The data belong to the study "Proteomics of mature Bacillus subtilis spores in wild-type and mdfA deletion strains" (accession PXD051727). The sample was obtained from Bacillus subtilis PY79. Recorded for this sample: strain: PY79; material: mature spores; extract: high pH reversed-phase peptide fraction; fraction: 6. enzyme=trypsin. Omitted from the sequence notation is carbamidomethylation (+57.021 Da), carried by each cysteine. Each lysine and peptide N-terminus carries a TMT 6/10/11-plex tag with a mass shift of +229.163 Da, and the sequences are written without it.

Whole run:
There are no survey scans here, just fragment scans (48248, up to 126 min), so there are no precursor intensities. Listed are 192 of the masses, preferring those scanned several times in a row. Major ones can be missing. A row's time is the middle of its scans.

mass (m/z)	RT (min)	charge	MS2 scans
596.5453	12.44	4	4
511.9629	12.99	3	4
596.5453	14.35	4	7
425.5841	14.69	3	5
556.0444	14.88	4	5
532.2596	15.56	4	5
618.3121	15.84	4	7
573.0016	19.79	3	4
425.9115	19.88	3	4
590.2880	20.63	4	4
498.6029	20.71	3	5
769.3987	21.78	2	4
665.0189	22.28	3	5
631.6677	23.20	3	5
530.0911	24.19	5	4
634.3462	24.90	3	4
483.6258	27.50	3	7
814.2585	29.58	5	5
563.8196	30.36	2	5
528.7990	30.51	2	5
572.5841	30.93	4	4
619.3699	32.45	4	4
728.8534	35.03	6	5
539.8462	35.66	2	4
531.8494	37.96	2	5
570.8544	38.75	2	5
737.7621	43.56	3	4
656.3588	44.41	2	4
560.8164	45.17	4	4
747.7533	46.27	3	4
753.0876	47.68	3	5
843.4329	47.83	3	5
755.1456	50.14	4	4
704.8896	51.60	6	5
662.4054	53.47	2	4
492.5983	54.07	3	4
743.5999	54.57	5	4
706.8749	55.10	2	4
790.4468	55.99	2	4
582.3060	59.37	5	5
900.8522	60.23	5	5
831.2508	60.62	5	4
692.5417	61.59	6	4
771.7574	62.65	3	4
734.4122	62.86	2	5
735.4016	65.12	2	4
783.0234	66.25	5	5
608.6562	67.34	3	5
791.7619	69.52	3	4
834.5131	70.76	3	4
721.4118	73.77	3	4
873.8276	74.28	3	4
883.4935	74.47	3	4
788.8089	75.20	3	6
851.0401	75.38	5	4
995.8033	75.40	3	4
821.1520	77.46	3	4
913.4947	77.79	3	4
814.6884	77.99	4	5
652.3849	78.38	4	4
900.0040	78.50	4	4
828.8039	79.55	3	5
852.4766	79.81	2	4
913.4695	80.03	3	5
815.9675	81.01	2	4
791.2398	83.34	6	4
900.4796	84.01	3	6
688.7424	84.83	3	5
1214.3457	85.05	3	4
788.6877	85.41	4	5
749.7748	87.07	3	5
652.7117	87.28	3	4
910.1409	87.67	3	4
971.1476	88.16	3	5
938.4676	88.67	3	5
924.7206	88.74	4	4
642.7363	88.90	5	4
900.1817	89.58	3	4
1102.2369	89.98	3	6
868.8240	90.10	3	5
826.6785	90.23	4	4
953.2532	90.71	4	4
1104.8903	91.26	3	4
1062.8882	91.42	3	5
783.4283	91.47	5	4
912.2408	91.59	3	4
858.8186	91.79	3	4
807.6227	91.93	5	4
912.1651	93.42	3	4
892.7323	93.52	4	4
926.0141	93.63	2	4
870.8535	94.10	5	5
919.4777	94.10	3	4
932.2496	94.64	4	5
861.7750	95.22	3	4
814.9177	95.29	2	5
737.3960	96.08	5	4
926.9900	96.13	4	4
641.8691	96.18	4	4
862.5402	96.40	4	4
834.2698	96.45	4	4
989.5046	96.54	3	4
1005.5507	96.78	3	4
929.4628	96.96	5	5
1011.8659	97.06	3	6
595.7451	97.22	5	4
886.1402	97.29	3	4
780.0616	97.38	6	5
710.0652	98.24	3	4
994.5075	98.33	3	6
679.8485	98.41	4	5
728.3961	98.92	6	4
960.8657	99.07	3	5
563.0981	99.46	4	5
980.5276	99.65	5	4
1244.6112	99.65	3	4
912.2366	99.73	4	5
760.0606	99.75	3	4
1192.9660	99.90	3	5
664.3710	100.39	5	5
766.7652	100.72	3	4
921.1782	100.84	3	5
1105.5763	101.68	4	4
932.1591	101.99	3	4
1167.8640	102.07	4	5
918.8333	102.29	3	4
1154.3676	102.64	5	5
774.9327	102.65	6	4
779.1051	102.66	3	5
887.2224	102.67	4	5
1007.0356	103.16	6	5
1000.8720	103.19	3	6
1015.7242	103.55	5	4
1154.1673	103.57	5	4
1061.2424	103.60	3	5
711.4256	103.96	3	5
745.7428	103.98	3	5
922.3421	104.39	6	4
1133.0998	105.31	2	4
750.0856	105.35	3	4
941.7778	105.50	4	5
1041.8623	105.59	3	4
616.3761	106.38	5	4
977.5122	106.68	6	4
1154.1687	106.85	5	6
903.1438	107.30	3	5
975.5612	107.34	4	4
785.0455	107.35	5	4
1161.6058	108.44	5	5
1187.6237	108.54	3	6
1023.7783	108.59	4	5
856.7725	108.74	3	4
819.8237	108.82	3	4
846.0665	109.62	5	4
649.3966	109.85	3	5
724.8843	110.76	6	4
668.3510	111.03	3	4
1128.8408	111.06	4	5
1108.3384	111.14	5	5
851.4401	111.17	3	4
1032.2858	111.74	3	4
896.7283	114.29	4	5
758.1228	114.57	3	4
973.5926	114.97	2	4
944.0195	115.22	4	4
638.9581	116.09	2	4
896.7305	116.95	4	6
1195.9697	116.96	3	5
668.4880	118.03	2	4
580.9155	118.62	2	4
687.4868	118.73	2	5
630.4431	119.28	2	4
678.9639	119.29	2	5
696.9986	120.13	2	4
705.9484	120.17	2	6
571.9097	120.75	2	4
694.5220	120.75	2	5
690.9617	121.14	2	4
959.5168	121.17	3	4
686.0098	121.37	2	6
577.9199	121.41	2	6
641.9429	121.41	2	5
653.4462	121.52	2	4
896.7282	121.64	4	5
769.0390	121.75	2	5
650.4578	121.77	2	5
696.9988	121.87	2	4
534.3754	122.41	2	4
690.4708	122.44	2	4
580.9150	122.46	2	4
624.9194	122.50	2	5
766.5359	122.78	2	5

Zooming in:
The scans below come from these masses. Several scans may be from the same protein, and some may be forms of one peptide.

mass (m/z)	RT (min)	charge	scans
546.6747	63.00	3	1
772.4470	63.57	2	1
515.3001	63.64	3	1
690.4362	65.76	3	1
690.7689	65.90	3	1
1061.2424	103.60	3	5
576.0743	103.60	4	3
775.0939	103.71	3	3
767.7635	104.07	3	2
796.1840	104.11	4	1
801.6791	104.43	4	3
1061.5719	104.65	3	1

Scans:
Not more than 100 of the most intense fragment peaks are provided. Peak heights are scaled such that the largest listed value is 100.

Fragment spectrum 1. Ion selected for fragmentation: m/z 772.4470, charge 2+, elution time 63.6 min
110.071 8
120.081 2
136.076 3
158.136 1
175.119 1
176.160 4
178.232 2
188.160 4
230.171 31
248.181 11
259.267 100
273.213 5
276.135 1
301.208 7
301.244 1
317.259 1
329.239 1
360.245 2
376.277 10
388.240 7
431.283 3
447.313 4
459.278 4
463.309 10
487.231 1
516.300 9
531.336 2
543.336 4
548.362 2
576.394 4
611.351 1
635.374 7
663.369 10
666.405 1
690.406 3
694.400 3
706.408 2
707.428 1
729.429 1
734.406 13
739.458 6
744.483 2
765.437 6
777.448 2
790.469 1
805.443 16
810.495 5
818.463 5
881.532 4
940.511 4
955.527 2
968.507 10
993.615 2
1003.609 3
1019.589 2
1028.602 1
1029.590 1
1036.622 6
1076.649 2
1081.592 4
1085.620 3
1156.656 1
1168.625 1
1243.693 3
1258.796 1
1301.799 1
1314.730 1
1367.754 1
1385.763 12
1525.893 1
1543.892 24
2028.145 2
Match: ASAGFAAYISK
Conf.: 0.99
Protein: Phosphoglucomutase (pgcA, P18159)
Interpreted peaks:
  376.28 y1+
  463.31 y2+
  576.39 y3+
  739.46 y4+
  810.50 y5+
  881.53 y6+
  1028.60 y7+
  1085.62 y8+
  1156.66 y9+
  1243.69 y10+
  301.21 b1+
  388.24 b2+
  459.28 b3+
  516.30 b4+
  663.37 b5+
  734.41 b6+
  805.44 b7+
  968.51 b8+
  1081.59 b9+
  1168.63 b10+
  273.21 a1+
  360.25 a2+
  431.28 a3+
  635.37 a5+
  706.41 a6+
  777.45 a7+
  940.51 a8+
  1543.89 p+
  276.14 AGF internal
  120.08 imm F
  136.08 imm Y
  230.17 cleaved tag

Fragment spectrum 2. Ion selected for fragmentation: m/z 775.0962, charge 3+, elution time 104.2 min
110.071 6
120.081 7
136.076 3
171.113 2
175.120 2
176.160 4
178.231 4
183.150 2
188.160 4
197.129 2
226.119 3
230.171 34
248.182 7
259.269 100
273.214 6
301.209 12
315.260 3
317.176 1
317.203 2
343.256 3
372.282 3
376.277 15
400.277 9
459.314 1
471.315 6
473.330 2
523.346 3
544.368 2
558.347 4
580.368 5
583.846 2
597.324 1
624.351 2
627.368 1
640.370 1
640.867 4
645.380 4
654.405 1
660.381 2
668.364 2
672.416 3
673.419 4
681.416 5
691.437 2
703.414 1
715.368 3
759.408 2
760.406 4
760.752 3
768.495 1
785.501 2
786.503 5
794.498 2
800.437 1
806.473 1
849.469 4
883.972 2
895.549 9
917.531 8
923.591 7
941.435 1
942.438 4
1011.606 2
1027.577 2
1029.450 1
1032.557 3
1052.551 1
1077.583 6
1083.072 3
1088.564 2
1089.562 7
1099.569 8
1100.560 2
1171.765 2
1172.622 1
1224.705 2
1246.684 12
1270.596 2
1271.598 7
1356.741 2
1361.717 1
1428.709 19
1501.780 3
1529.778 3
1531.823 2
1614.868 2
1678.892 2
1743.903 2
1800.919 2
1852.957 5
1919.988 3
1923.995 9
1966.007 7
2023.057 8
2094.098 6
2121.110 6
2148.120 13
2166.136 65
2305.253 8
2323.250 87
Match: AVASSFGLDTIDTLTGFK, carrying a sodium ion in place of a proton (+21.982 Da) at an undetermined site
Conf.: 0.90
Protein: Phosphoglucomutase (pgcA, P18159)
Interpreted peaks:
  376.28 y1+
  523.35 y2+
  580.37 y3+
  681.42 y4+
  794.50 y5+
  895.55 y6+
  1032.56 y7+
  1246.68 y9+
  1361.72 y10+
  1531.82 y12+
  1678.89 y13+
  1852.96 y15+
  1924.00 y16+
  2023.06 y17+
  301.21 b1+
  400.28 b2+
  471.32 b3+
  558.35 b4+
  645.38 b5+
  849.47 b7+
  1077.58 b9+
  1529.78 b13+
  1743.90 b15+
  1800.92 b16+
  627.37 b5-H2O+
  273.21 a1+
  372.28 a2+
  1501.78 a13+
  2323.25 p+
  120.08 imm F
  230.17 cleaved tag

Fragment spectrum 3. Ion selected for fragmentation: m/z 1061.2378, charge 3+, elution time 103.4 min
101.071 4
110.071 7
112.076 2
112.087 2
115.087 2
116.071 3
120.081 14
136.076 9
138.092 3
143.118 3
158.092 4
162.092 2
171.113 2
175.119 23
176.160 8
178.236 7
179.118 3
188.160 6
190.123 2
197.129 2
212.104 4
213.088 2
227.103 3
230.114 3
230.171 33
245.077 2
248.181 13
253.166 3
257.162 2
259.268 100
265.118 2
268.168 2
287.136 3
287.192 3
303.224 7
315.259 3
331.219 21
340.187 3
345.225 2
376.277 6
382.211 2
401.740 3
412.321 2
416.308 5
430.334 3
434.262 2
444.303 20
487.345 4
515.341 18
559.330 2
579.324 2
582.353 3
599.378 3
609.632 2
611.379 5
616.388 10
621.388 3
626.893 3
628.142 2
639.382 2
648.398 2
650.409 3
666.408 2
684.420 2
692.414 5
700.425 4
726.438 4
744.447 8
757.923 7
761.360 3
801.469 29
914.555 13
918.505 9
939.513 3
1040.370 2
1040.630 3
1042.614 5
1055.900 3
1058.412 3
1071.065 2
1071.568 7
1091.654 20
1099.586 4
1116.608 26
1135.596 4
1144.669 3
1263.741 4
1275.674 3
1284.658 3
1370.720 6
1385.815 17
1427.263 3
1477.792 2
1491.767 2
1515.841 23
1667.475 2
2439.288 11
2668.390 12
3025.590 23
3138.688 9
Match: TLATQGIQTYVFDELRPTPELSFAVR
Conf.: 0.99
Protein: Phosphoglucomutase (pgcA, P18159)
Interpreted peaks:
  175.12 y1+
  345.23 y3+
  579.32 y5+
  692.41 y6+
  918.51 y8+
  1116.61 y10+
  757.92 y13++
  331.22 b1+
  444.30 b2+
  515.34 b3+
  616.39 b4+
  744.45 b5+
  801.47 b6+
  914.56 b7+
  1042.61 b8+
  158.09 y1-NH3+
  257.16 y2-NH3+
  1099.59 y10-NH3+
  726.44 b5-H2O+
  303.22 a1+
  416.31 a2+
  487.35 a3+
  287.14 TQG internal
  340.19 PEL internal
  101.07 imm Q
  112.09 imm R-NH3
  120.08 imm F
  136.08 imm Y
  230.17 cleaved tag

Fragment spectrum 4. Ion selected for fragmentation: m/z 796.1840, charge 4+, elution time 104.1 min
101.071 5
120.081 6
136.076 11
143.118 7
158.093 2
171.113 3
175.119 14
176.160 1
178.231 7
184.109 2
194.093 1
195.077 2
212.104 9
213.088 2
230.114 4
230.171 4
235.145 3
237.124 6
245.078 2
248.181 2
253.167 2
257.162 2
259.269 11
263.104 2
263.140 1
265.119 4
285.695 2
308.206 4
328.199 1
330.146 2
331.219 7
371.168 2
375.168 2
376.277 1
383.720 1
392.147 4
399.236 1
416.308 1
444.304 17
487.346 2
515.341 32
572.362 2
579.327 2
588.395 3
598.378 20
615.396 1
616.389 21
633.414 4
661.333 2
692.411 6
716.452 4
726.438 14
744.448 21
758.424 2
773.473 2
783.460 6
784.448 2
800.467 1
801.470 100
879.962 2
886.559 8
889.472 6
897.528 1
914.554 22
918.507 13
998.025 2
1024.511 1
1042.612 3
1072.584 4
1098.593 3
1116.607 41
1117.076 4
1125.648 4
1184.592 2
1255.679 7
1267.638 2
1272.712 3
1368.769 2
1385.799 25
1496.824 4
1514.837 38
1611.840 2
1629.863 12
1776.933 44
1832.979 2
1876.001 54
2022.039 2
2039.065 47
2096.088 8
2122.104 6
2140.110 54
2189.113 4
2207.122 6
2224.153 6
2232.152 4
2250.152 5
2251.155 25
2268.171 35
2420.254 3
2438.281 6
Same neutral mass as scan 3, at another charge. Recurring here: scan 3's b6+, b7+, b8+, y1+, y5+, y6+, y8+ and y10+.
Match: TLATQGIQTYVFDELRPTPELSFAVR
Conf.: 0.99
Protein: Phosphoglucomutase (pgcA, P18159)
Interpreted peaks:
  175.12 y1+
  579.33 y5+
  692.41 y6+
  918.51 y8+
  1116.61 y10+
  1272.71 y11+
  1385.80 y12+
  1514.84 y13+
  1629.86 y14+
  1776.93 y15+
  1876.00 y16+
  2039.07 y17+
  2140.11 y18+
  2268.17 y19+
  2438.28 y21+
  331.22 b1+
  444.30 b2+
  515.34 b3+
  616.39 b4+
  744.45 b5+
  801.47 b6+
  914.55 b7+
  1042.61 b8+
  158.09 y1-NH3+
  257.16 y2-NH3+
  328.20 y3-NH3+
  1098.59 y10-H2O+
  1255.68 y11-NH3+
  1368.77 y12-NH3+
  1496.82 y13-H2O+
  1611.84 y14-H2O+
  879.96 y15-H2O++
  2022.04 y17-NH3+
  2122.10 y18-H2O+
  2250.15 y19-H2O+
  2251.16 y19-NH3+
  2420.25 y21-H2O+
  598.38 b4-H2O+
  726.44 b5-H2O+
  783.46 b6-H2O+
  784.45 b6-NH3+
  897.53 b7-NH3+
  1125.65 b9-H2O+
  416.31 a2+
  487.35 a3+
  588.40 a4+
  716.45 a5+
  773.47 a6+
  886.56 a7+
  143.12 GI-CO internal
  171.11 GI internal
  212.10 TQ-H2O internal
  230.11 TQ internal
  235.15 YV-CO internal
  237.12 TY-CO internal
  245.08 DE internal
  263.10 FD internal
  263.14 YV internal
  265.12 TY internal
  392.15 FDE internal
  399.24 ELR internal
  101.07 imm Q
  120.08 imm F
  136.08 imm Y
  230.17 cleaved tag

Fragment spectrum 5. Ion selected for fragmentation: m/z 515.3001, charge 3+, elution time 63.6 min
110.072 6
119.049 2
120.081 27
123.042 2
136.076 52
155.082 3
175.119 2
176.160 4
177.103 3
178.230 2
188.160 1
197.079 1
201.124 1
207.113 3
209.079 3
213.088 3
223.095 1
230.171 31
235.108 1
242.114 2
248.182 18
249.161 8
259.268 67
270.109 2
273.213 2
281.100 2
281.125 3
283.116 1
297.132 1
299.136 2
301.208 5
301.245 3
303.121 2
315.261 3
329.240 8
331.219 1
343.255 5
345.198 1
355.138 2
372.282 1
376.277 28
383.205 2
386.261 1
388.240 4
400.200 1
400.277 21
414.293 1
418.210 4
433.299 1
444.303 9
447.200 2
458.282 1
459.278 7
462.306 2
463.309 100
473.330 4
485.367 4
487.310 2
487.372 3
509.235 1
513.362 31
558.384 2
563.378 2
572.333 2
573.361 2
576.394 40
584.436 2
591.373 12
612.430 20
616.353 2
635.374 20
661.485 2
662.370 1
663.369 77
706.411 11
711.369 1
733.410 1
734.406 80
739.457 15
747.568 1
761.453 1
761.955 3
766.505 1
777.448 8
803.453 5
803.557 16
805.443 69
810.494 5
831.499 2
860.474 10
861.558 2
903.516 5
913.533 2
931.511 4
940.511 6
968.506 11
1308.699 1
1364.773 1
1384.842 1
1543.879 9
The same neutral mass as scan 1, in a different charge state and at about the same time. The peaks in common include that scan's b6+, b7+, b8+, y1+, y2+, y3+, y4+ and y5+.
Match: ASAGFAAYISK
Conf.: 0.99
Protein: Phosphoglucomutase (pgcA, P18159)
Interpreted peaks:
  376.28 y1+
  463.31 y2+
  576.39 y3+
  739.46 y4+
  810.49 y5+
  301.21 b1+
  388.24 b2+
  459.28 b3+
  663.37 b5+
  734.41 b6+
  805.44 b7+
  968.51 b8+
  558.38 y3-H2O+
  273.21 a1+
  635.37 a5+
  706.41 a6+
  777.45 a7+
  940.51 a8+
  201.12 IS internal
  207.11 AY-CO internal
  235.11 AY internal
  120.08 imm F
  136.08 imm Y
  230.17 cleaved tag

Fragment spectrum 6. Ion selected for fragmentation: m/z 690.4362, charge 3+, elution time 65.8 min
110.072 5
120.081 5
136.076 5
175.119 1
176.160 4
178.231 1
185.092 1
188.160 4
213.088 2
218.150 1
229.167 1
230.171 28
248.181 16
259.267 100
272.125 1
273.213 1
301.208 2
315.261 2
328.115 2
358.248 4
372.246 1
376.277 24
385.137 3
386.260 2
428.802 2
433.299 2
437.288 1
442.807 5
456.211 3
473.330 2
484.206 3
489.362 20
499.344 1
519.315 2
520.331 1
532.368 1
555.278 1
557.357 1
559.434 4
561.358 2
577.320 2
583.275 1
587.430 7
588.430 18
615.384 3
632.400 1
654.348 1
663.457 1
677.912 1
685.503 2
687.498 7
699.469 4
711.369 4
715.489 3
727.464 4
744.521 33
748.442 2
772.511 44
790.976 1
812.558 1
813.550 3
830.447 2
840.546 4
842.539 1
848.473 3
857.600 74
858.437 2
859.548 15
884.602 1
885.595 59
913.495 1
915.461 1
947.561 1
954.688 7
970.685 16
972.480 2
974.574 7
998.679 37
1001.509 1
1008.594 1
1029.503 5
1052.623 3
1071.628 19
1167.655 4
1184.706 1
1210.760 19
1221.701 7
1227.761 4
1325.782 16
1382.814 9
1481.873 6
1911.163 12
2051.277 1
Match: KQGILPDN[+0.9840]GVVLK
Conf.: 0.99
Protein: Phosphoglucomutase (pgcA, P18159)
Interpreted peaks:
  376.28 y1+
  489.36 y2+
  588.43 y3+
  687.50 y4+
  744.52 y5+
  859.55 y6+
  974.57 y7+
  1071.63 y8+
  1184.71 y9+
  677.91 y11++
  587.43 b1+
  715.49 b2+
  358.25 b2++
  772.51 b3+
  885.60 b4+
  998.68 b5+
  1210.76 b7+
  1325.78 b8+
  1382.81 b9+
  1481.87 b10+
  790.98 b11++
  559.43 a1+
  857.60 a4+
  970.69 a5+
  185.09 PD-CO internal
  213.09 PD internal
  272.13 N[+0.9840]GV internal
  328.12 PDN[+0.9840] internal
  385.14 PDN[+0.9840]G internal
  484.21 PDN[+0.9840]GV internal
  583.28 PDN[+0.9840]GVV internal
  230.17 cleaved tag

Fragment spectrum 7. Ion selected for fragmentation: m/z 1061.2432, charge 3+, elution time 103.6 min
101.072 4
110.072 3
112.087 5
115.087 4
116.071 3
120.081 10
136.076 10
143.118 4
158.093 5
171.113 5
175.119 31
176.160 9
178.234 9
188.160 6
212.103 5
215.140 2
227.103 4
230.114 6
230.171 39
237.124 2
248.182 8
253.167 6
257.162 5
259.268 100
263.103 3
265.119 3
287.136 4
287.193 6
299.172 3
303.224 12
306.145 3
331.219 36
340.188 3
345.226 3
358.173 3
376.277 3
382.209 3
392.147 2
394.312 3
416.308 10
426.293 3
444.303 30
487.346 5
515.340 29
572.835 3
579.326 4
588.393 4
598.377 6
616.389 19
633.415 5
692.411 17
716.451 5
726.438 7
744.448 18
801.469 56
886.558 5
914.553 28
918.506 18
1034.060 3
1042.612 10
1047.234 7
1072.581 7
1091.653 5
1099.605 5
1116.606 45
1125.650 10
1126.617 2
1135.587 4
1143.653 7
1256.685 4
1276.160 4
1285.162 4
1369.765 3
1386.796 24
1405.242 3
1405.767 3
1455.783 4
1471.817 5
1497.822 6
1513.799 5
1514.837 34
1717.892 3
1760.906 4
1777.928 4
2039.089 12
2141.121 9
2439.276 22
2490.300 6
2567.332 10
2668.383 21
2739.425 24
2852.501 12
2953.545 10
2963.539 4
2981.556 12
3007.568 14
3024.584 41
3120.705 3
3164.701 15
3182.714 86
The same neutral mass as scan 4, in a different charge state. The peaks in common include that scan's b7+, b8+, y1+, y5+, y6+, y8+, y10+ and y13+.
Match: TLATQGIQTYVFDELRPTPELSFAVR
Conf.: 0.99
Protein: Phosphoglucomutase (pgcA, P18159)
Interpreted peaks:
  175.12 y1+
  345.23 y3+
  579.33 y5+
  692.41 y6+
  918.51 y8+
  1116.61 y10+
  1514.84 y13+
  331.22 b1+
  444.30 b2+
  515.34 b3+
  616.39 b4+
  744.45 b5+
  801.47 b6+
  914.55 b7+
  1042.61 b8+
  1143.65 b9+
  2490.30 b20+
  158.09 y1-NH3+
  257.16 y2-NH3+
  1497.82 y13-NH3+
  426.29 b2-H2O+
  598.38 b4-H2O+
  726.44 b5-H2O+
  1125.65 b9-H2O+
  303.22 a1+
  416.31 a2+
  487.35 a3+
  588.39 a4+
  716.45 a5+
  886.56 a7+
  143.12 GI-CO internal
  171.11 GI internal
  212.10 TQ-H2O internal
  227.10 PE internal
  230.11 TQ internal
  237.12 TY-CO internal
  263.10 FD internal
  265.12 TY internal
  287.14 TQG internal
  299.17 QGI internal
  306.15 SFA internal
  340.19 PEL internal
  358.17 ATQG internal
  392.15 FDE internal
  101.07 imm Q
  112.09 imm R-NH3
  120.08 imm F
  136.08 imm Y
  230.17 cleaved tag

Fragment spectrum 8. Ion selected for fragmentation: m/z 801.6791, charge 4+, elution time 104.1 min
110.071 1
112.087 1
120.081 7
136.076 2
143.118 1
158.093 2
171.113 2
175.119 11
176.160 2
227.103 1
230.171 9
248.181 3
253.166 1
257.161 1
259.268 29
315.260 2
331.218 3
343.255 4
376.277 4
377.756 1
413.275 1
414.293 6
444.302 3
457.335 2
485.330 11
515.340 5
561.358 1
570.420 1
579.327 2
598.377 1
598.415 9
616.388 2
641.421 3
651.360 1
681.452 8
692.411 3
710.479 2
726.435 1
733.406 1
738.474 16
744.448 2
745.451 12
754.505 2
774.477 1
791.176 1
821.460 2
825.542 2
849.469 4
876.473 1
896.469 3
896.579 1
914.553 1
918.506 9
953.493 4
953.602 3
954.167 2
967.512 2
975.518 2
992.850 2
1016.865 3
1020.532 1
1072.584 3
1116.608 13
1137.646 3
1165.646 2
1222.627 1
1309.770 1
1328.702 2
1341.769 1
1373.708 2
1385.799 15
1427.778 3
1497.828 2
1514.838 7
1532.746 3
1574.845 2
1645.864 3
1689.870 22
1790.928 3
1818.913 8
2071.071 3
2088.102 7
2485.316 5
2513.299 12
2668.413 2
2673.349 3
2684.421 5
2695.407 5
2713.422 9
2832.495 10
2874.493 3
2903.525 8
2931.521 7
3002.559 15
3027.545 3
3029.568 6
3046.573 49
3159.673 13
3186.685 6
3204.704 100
Match: no reliable match

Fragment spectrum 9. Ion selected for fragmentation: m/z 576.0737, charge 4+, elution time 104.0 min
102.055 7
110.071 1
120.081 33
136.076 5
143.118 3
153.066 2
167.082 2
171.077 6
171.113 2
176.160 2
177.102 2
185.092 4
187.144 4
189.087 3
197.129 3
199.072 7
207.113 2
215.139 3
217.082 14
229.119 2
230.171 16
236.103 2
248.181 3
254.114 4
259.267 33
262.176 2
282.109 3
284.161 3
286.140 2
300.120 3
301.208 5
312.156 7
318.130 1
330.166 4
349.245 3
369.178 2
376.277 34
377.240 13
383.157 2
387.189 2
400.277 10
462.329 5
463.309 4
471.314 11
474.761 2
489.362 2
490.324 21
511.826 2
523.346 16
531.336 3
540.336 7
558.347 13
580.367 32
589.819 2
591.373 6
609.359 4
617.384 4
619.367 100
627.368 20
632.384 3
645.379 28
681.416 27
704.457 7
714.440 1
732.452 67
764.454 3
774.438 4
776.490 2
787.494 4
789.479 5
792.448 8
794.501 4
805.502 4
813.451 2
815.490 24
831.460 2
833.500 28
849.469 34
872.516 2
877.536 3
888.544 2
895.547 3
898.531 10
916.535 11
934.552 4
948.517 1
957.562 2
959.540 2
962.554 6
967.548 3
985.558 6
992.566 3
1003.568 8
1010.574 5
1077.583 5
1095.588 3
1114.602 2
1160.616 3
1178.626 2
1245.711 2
Against scan 2, the neutral mass is about 22.00 Da lighter. Shared peaks include scan 2's b7+, b9+, y1+, y2+, y3+, y4+, y5+ and y6+. Shifted by that mass: scan 2's y7+ to 1010.57.
Match: AVASSFGLDTIDTLTGFK
Conf.: 0.99
Protein: Phosphoglucomutase (pgcA, P18159)
Interpreted peaks:
  376.28 y1+
  523.35 y2+
  262.18 y2++
  580.37 y3+
  681.42 y4+
  794.50 y5+
  895.55 y6+
  1010.57 y7+
  301.21 b1+
  400.28 b2+
  471.31 b3+
  558.35 b4+
  645.38 b5+
  792.45 b6+
  849.47 b7+
  962.55 b8+
  1077.58 b9+
  1178.63 b10+
  776.49 y5-H2O+
  877.54 y6-H2O+
  992.57 y7-H2O+
  540.34 b4-H2O+
  627.37 b5-H2O+
  774.44 b6-H2O+
  831.46 b7-H2O+
  1160.62 b10-H2O+
  617.38 a5+
  764.45 a6+
  286.14 GLD internal
  312.16 LDT-H2O internal
  330.17 LDT internal
  387.19 GLDT internal
  120.08 imm F
  230.17 cleaved tag

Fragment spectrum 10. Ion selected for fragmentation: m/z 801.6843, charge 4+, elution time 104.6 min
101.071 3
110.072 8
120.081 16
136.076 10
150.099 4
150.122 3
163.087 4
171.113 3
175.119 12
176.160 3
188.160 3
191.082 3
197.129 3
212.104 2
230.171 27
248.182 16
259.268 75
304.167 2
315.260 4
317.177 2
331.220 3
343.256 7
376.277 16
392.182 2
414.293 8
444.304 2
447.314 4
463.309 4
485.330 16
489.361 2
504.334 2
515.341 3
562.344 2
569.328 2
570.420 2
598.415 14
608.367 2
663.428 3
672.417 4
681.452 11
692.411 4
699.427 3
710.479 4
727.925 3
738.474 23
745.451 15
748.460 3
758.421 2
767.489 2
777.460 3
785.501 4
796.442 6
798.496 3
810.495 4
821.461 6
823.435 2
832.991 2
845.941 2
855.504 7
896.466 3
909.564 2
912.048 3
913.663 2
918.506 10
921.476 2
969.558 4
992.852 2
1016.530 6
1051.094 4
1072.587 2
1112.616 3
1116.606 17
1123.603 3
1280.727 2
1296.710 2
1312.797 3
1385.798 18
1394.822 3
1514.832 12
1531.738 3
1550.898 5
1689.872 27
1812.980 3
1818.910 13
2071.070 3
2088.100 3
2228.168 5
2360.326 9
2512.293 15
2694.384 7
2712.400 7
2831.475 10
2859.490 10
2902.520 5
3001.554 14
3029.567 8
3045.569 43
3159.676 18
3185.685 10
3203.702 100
Match: TLATQGIQTYVFDELRPTPELSFAVR + a sodium ion in place of a proton (+21.982 Da) (site open)
Conf.: 0.40
Protein: Phosphoglucomutase (pgcA, P18159), if the peptide is right
Interpreted peaks:
  175.12 y1+
  692.41 y6+
  821.46 y7+
  918.51 y8+
  1116.61 y10+
  1385.80 y12+
  1514.83 y13+
  331.22 b1+
  444.30 b2+
  515.34 b3+
  1689.87 b13+
  1818.91 b14+
  2088.10 b16+
  2512.29 b20+
  2712.40 b22+
  2859.49 b23+
  3029.57 b25+
  2071.07 b16-NH3+
  2694.38 b22-H2O+
  2831.48 a23+
  3203.70 p+
  101.07 imm Q
  120.08 imm F
  136.08 imm Y
  230.17 cleaved tag

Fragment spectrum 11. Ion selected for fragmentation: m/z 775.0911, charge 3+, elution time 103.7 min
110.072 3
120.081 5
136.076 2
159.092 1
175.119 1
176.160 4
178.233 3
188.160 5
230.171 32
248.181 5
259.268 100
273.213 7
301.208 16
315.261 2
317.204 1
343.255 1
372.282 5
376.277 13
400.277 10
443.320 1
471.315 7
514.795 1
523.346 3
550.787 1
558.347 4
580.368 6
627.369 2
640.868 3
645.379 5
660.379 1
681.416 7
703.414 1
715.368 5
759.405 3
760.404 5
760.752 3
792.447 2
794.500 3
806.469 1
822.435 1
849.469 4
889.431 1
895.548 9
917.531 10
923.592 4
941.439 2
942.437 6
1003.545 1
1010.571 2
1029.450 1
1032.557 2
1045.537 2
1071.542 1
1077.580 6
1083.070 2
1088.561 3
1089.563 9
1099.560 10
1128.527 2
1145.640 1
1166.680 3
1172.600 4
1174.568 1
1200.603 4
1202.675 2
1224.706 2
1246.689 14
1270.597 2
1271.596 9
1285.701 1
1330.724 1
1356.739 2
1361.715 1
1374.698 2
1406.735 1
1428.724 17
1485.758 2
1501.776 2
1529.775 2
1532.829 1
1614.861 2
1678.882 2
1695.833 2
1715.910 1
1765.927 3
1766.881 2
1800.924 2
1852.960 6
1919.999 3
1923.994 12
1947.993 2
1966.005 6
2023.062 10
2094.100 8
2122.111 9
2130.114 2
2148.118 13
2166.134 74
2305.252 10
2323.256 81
Same precursor as scan 2. The peaks in common include scan 2's y6+, y7+, y9+, y10+, y13+, y15+, y16+ and y17+.
Match: AVASSFGLDTIDTLTGFK and a sodium ion in place of a proton (+21.982 Da), position not fixed by the fragments
Conf.: 0.90
Protein: Phosphoglucomutase (pgcA, P18159)
Interpreted peaks:
  376.28 y1+
  523.35 y2+
  580.37 y3+
  681.42 y4+
  794.50 y5+
  895.55 y6+
  1032.56 y7+
  1145.64 y8+
  1246.69 y9+
  1361.72 y10+
  1678.88 y13+
  1765.93 y14+
  1852.96 y15+
  1923.99 y16+
  2023.06 y17+
  301.21 b1+
  400.28 b2+
  471.32 b3+
  558.35 b4+
  645.38 b5+
  792.45 b6+
  849.47 b7+
  1077.58 b9+
  1428.72 b12+
  1529.78 b13+
  1800.92 b16+
  1947.99 b17+
  627.37 b5-H2O+
  273.21 a1+
  372.28 a2+
  443.32 a3+
  1501.78 a13+
  1920.00 a17+
  2323.26 p+
  120.08 imm F
  230.17 cleaved tag

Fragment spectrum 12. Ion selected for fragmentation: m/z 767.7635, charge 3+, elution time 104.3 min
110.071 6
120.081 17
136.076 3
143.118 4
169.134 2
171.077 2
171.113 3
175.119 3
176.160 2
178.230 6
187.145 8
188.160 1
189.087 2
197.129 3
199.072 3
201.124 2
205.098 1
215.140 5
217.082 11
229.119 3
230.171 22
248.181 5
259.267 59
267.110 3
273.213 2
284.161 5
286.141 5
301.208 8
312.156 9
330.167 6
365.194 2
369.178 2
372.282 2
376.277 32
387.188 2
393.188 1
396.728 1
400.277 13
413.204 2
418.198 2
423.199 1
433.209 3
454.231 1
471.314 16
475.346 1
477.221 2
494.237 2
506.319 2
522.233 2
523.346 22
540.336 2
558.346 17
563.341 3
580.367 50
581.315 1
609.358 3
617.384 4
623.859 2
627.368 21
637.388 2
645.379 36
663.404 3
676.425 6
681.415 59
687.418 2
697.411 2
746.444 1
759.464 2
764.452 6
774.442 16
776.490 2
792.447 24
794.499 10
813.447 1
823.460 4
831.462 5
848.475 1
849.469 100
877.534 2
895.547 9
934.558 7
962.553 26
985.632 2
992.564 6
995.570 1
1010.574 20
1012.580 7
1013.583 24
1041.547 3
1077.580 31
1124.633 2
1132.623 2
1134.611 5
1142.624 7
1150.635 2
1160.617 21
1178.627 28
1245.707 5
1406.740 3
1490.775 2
The same neutral mass as scan 9, at another charge and at about the same time. The peaks in common include scan 9's b10+, y1+, y2+, y3+, y4+, y5+, y6+ and y7+.
Match: AVASSFGLDTIDTLTGFK
Conf.: 0.99
Protein: Phosphoglucomutase (pgcA, P18159)
Interpreted peaks:
  376.28 y1+
  523.35 y2+
  580.37 y3+
  681.42 y4+
  794.50 y5+
  895.55 y6+
  1010.57 y7+
  301.21 b1+
  400.28 b2+
  471.31 b3+
  558.35 b4+
  645.38 b5+
  792.45 b6+
  849.47 b7+
  962.55 b8+
  1077.58 b9+
  1178.63 b10+
  1406.74 b12+
  506.32 y2-NH3+
  563.34 y3-NH3+
  663.40 y4-H2O+
  776.49 y5-H2O+
  877.53 y6-H2O+
  992.56 y7-H2O+
  540.34 b4-H2O+
  627.37 b5-H2O+
  774.44 b6-H2O+
  831.46 b7-H2O+
  1160.62 b10-H2O+
  273.21 a1+
  372.28 a2+
  617.38 a5+
  764.45 a6+
  934.56 a8+
  1150.64 a10+
  143.12 VA-CO internal
  171.11 VA internal
  187.15 TI-CO internal
  189.09 DT-CO internal
  197.13 TI-H2O internal
  199.07 DT-H2O internal
  201.12 LD-CO internal
  205.10 FG internal
  215.14 TI internal
  217.08 DT internal
  229.12 LD internal
  286.14 GLD internal
  312.16 LDT-H2O internal
  330.17 LDT internal
  387.19 GLDT internal
  433.21 FGLD internal
  120.08 imm F
  230.17 cleaved tag

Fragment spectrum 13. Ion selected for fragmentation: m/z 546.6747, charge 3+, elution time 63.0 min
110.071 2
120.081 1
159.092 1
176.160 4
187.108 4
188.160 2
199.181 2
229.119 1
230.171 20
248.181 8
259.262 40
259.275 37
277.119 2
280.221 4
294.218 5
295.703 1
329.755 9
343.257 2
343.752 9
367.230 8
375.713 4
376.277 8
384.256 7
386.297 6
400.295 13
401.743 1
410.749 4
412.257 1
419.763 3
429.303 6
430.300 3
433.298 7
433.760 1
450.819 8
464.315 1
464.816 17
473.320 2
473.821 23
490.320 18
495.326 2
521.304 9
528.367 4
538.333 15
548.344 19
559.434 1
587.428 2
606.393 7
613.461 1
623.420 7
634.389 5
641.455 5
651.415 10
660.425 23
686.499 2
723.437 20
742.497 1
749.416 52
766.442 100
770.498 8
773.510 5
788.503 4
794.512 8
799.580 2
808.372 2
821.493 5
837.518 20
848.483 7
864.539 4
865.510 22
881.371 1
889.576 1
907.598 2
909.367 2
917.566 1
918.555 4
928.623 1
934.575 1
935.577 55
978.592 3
Match: unidentified

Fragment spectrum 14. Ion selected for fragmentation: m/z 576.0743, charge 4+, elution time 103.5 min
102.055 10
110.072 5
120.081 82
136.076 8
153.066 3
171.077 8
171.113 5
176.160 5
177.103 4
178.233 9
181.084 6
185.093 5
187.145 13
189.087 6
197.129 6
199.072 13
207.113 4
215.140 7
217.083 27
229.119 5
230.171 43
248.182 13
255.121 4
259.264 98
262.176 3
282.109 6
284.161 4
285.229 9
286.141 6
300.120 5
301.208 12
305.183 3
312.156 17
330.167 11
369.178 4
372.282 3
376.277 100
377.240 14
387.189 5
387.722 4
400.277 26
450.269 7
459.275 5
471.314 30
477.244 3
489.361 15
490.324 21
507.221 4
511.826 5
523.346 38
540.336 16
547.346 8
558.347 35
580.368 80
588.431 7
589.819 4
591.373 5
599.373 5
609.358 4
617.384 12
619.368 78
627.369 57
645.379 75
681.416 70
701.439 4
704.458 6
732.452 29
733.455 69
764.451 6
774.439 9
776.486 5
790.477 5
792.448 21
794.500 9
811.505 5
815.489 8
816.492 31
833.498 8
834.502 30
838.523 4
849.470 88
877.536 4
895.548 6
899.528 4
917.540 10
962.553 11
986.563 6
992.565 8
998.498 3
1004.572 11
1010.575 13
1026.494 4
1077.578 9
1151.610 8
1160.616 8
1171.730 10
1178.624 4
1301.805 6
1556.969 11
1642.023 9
The same neutral mass as scan 12, at another charge. Recurring here: that scan's b10+, y1+, y2+, y3+, y4+, y5+, y6+ and y7+.
Match: AVASSFGLDTIDTLTGFK
Conf.: 0.99
Protein: Phosphoglucomutase (pgcA, P18159)
Interpreted peaks:
  376.28 y1+
  523.35 y2+
  262.18 y2++
  580.37 y3+
  681.42 y4+
  794.50 y5+
  895.55 y6+
  1010.58 y7+
  301.21 b1+
  400.28 b2+
  471.31 b3+
  558.35 b4+
  645.38 b5+
  792.45 b6+
  849.47 b7+
  962.55 b8+
  1077.58 b9+
  1178.62 b10+
  776.49 y5-H2O+
  877.54 y6-H2O+
  992.57 y7-H2O+
  540.34 b4-H2O+
  627.37 b5-H2O+
  774.44 b6-H2O+
  1160.62 b10-H2O+
  372.28 a2+
  617.38 a5+
  764.45 a6+
  171.11 VA internal
  187.15 TI-CO internal
  189.09 DT-CO internal
  197.13 TI-H2O internal
  199.07 DT-H2O internal
  215.14 TI internal
  217.08 DT internal
  229.12 LD internal
  286.14 GLD internal
  312.16 LDT-H2O internal
  330.17 LDT internal
  387.19 GLDT internal
  120.08 imm F
  230.17 cleaved tag

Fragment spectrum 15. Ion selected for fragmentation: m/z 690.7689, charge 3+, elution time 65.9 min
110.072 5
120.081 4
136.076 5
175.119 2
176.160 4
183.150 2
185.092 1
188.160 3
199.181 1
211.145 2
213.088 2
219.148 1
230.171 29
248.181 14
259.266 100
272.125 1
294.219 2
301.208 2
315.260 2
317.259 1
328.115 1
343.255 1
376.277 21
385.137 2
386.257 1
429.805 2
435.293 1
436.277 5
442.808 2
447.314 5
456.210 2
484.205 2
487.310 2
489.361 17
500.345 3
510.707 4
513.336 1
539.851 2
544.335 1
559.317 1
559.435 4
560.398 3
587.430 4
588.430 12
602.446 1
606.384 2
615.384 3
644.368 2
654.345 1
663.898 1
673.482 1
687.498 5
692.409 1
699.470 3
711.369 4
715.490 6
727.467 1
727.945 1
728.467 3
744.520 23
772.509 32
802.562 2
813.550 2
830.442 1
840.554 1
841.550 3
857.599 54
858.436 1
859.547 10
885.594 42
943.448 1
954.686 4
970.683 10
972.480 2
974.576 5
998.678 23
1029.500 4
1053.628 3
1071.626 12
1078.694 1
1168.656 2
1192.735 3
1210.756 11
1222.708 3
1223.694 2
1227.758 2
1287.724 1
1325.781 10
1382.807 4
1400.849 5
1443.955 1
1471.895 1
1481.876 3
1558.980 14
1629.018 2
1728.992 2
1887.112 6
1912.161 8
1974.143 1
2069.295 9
Match: KQGILPDN[+0.9840]GVVLK at M+1
Conf.: 0.90
Protein: Phosphoglucomutase (pgcA, P18159)
Interpreted peaks:
  376.28 y1+
  489.36 y2+
  588.43 y3+
  687.50 y4+
  744.52 y5+
  859.55 y6+
  974.58 y7+
  1071.63 y8+
  587.43 b1+
  294.22 b1++
  715.49 b2+
  772.51 b3+
  885.59 b4+
  998.68 b5+
  1210.76 b7+
  1325.78 b8+
  1382.81 b9+
  1481.88 b10+
  539.85 b6-NH3++
  559.44 a1+
  857.60 a4+
  970.68 a5+
  2069.30 p+
  272.13 N[+0.9840]GV internal
  328.12 PDN[+0.9840] internal
  385.14 PDN[+0.9840]G internal
  484.21 PDN[+0.9840]GV internal
  230.17 cleaved tag

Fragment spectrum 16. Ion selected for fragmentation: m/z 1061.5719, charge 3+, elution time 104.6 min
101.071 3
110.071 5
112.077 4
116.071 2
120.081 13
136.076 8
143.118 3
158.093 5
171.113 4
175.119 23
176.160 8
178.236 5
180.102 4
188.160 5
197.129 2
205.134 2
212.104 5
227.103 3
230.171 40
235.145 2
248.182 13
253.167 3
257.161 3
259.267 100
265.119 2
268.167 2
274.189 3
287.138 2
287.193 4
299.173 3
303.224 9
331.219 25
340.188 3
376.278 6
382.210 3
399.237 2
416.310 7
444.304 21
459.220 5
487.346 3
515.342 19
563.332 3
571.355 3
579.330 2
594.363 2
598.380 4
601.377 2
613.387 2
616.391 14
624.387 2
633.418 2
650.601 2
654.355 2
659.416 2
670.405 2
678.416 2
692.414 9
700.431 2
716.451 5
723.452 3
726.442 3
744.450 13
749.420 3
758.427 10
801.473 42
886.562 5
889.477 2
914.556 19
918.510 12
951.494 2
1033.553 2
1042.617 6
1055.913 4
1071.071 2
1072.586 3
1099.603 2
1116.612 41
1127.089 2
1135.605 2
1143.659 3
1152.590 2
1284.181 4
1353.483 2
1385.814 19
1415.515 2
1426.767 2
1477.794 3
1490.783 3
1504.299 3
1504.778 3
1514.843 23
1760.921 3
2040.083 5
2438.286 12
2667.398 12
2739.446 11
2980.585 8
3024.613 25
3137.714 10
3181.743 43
Match: TLATQGIQTYVFDELRPTPELSFAVR at M+1
Conf.: 0.85
Protein: Phosphoglucomutase (pgcA, P18159)
Interpreted peaks:
  175.12 y1+
  274.19 y2+
  579.33 y5+
  692.41 y6+
  918.51 y8+
  1116.61 y10+
  1514.84 y13+
  2438.29 y21+
  2667.40 y23+
  331.22 b1+
  444.30 b2+
  515.34 b3+
  616.39 b4+
  744.45 b5+
  801.47 b6+
  914.56 b7+
  1042.62 b8+
  1143.66 b9+
  1504.30 b25++
  158.09 y1-NH3+
  257.16 y2-NH3+
  598.38 b4-H2O+
  726.44 b5-H2O+
  303.22 a1+
  416.31 a2+
  487.35 a3+
  716.45 a5+
  886.56 a7+
  3181.74 p+
  143.12 GI-CO internal
  171.11 GI internal
  227.10 PE internal
  265.12 TY internal
  287.14 TQG internal
  299.17 QGI internal
  340.19 PEL internal
  399.24 ELR internal
  101.07 imm Q
  120.08 imm F
  136.08 imm Y
  230.17 cleaved tag

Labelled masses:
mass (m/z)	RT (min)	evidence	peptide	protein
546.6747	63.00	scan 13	not assigned	-
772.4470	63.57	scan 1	ASAGFAAYISK	pgcA
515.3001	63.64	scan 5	ASAGFAAYISK	pgcA
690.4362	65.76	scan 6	KQGILPDN[+0.9840]GVVLK	pgcA
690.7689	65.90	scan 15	KQGILPDN[+0.9840]GVVLK at M+1	pgcA
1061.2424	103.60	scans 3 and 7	TLATQGIQTYVFDELRPTPELSFAVR	pgcA
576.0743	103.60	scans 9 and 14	AVASSFGLDTIDTLTGFK	pgcA
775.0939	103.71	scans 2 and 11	AVASSFGLDTIDTLTGFK and a sodium ion in place of a proton (+21.982 Da), position not fixed by the fragments	pgcA
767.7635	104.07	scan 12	AVASSFGLDTIDTLTGFK	pgcA
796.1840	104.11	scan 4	TLATQGIQTYVFDELRPTPELSFAVR	pgcA
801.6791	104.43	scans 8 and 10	TLATQGIQTYVFDELRPTPELSFAVR and a sodium ion in place of a proton (+21.982 Da), position not fixed by the fragments (only a guess)	pgcA, if the peptide is right
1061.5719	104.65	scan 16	TLATQGIQTYVFDELRPTPELSFAVR at M+1	pgcA

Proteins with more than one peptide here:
- Scans 1, 2, 3, 4, 5, 6, 7, 9, 11, 12, 14, 15 and 16: 4 peptides of Phosphoglucomutase (pgcA, P18159). These scans cover residues 68-78, 108-133, 342-354 and 364-381 of its 581 residues. Scan 10 may belong here too.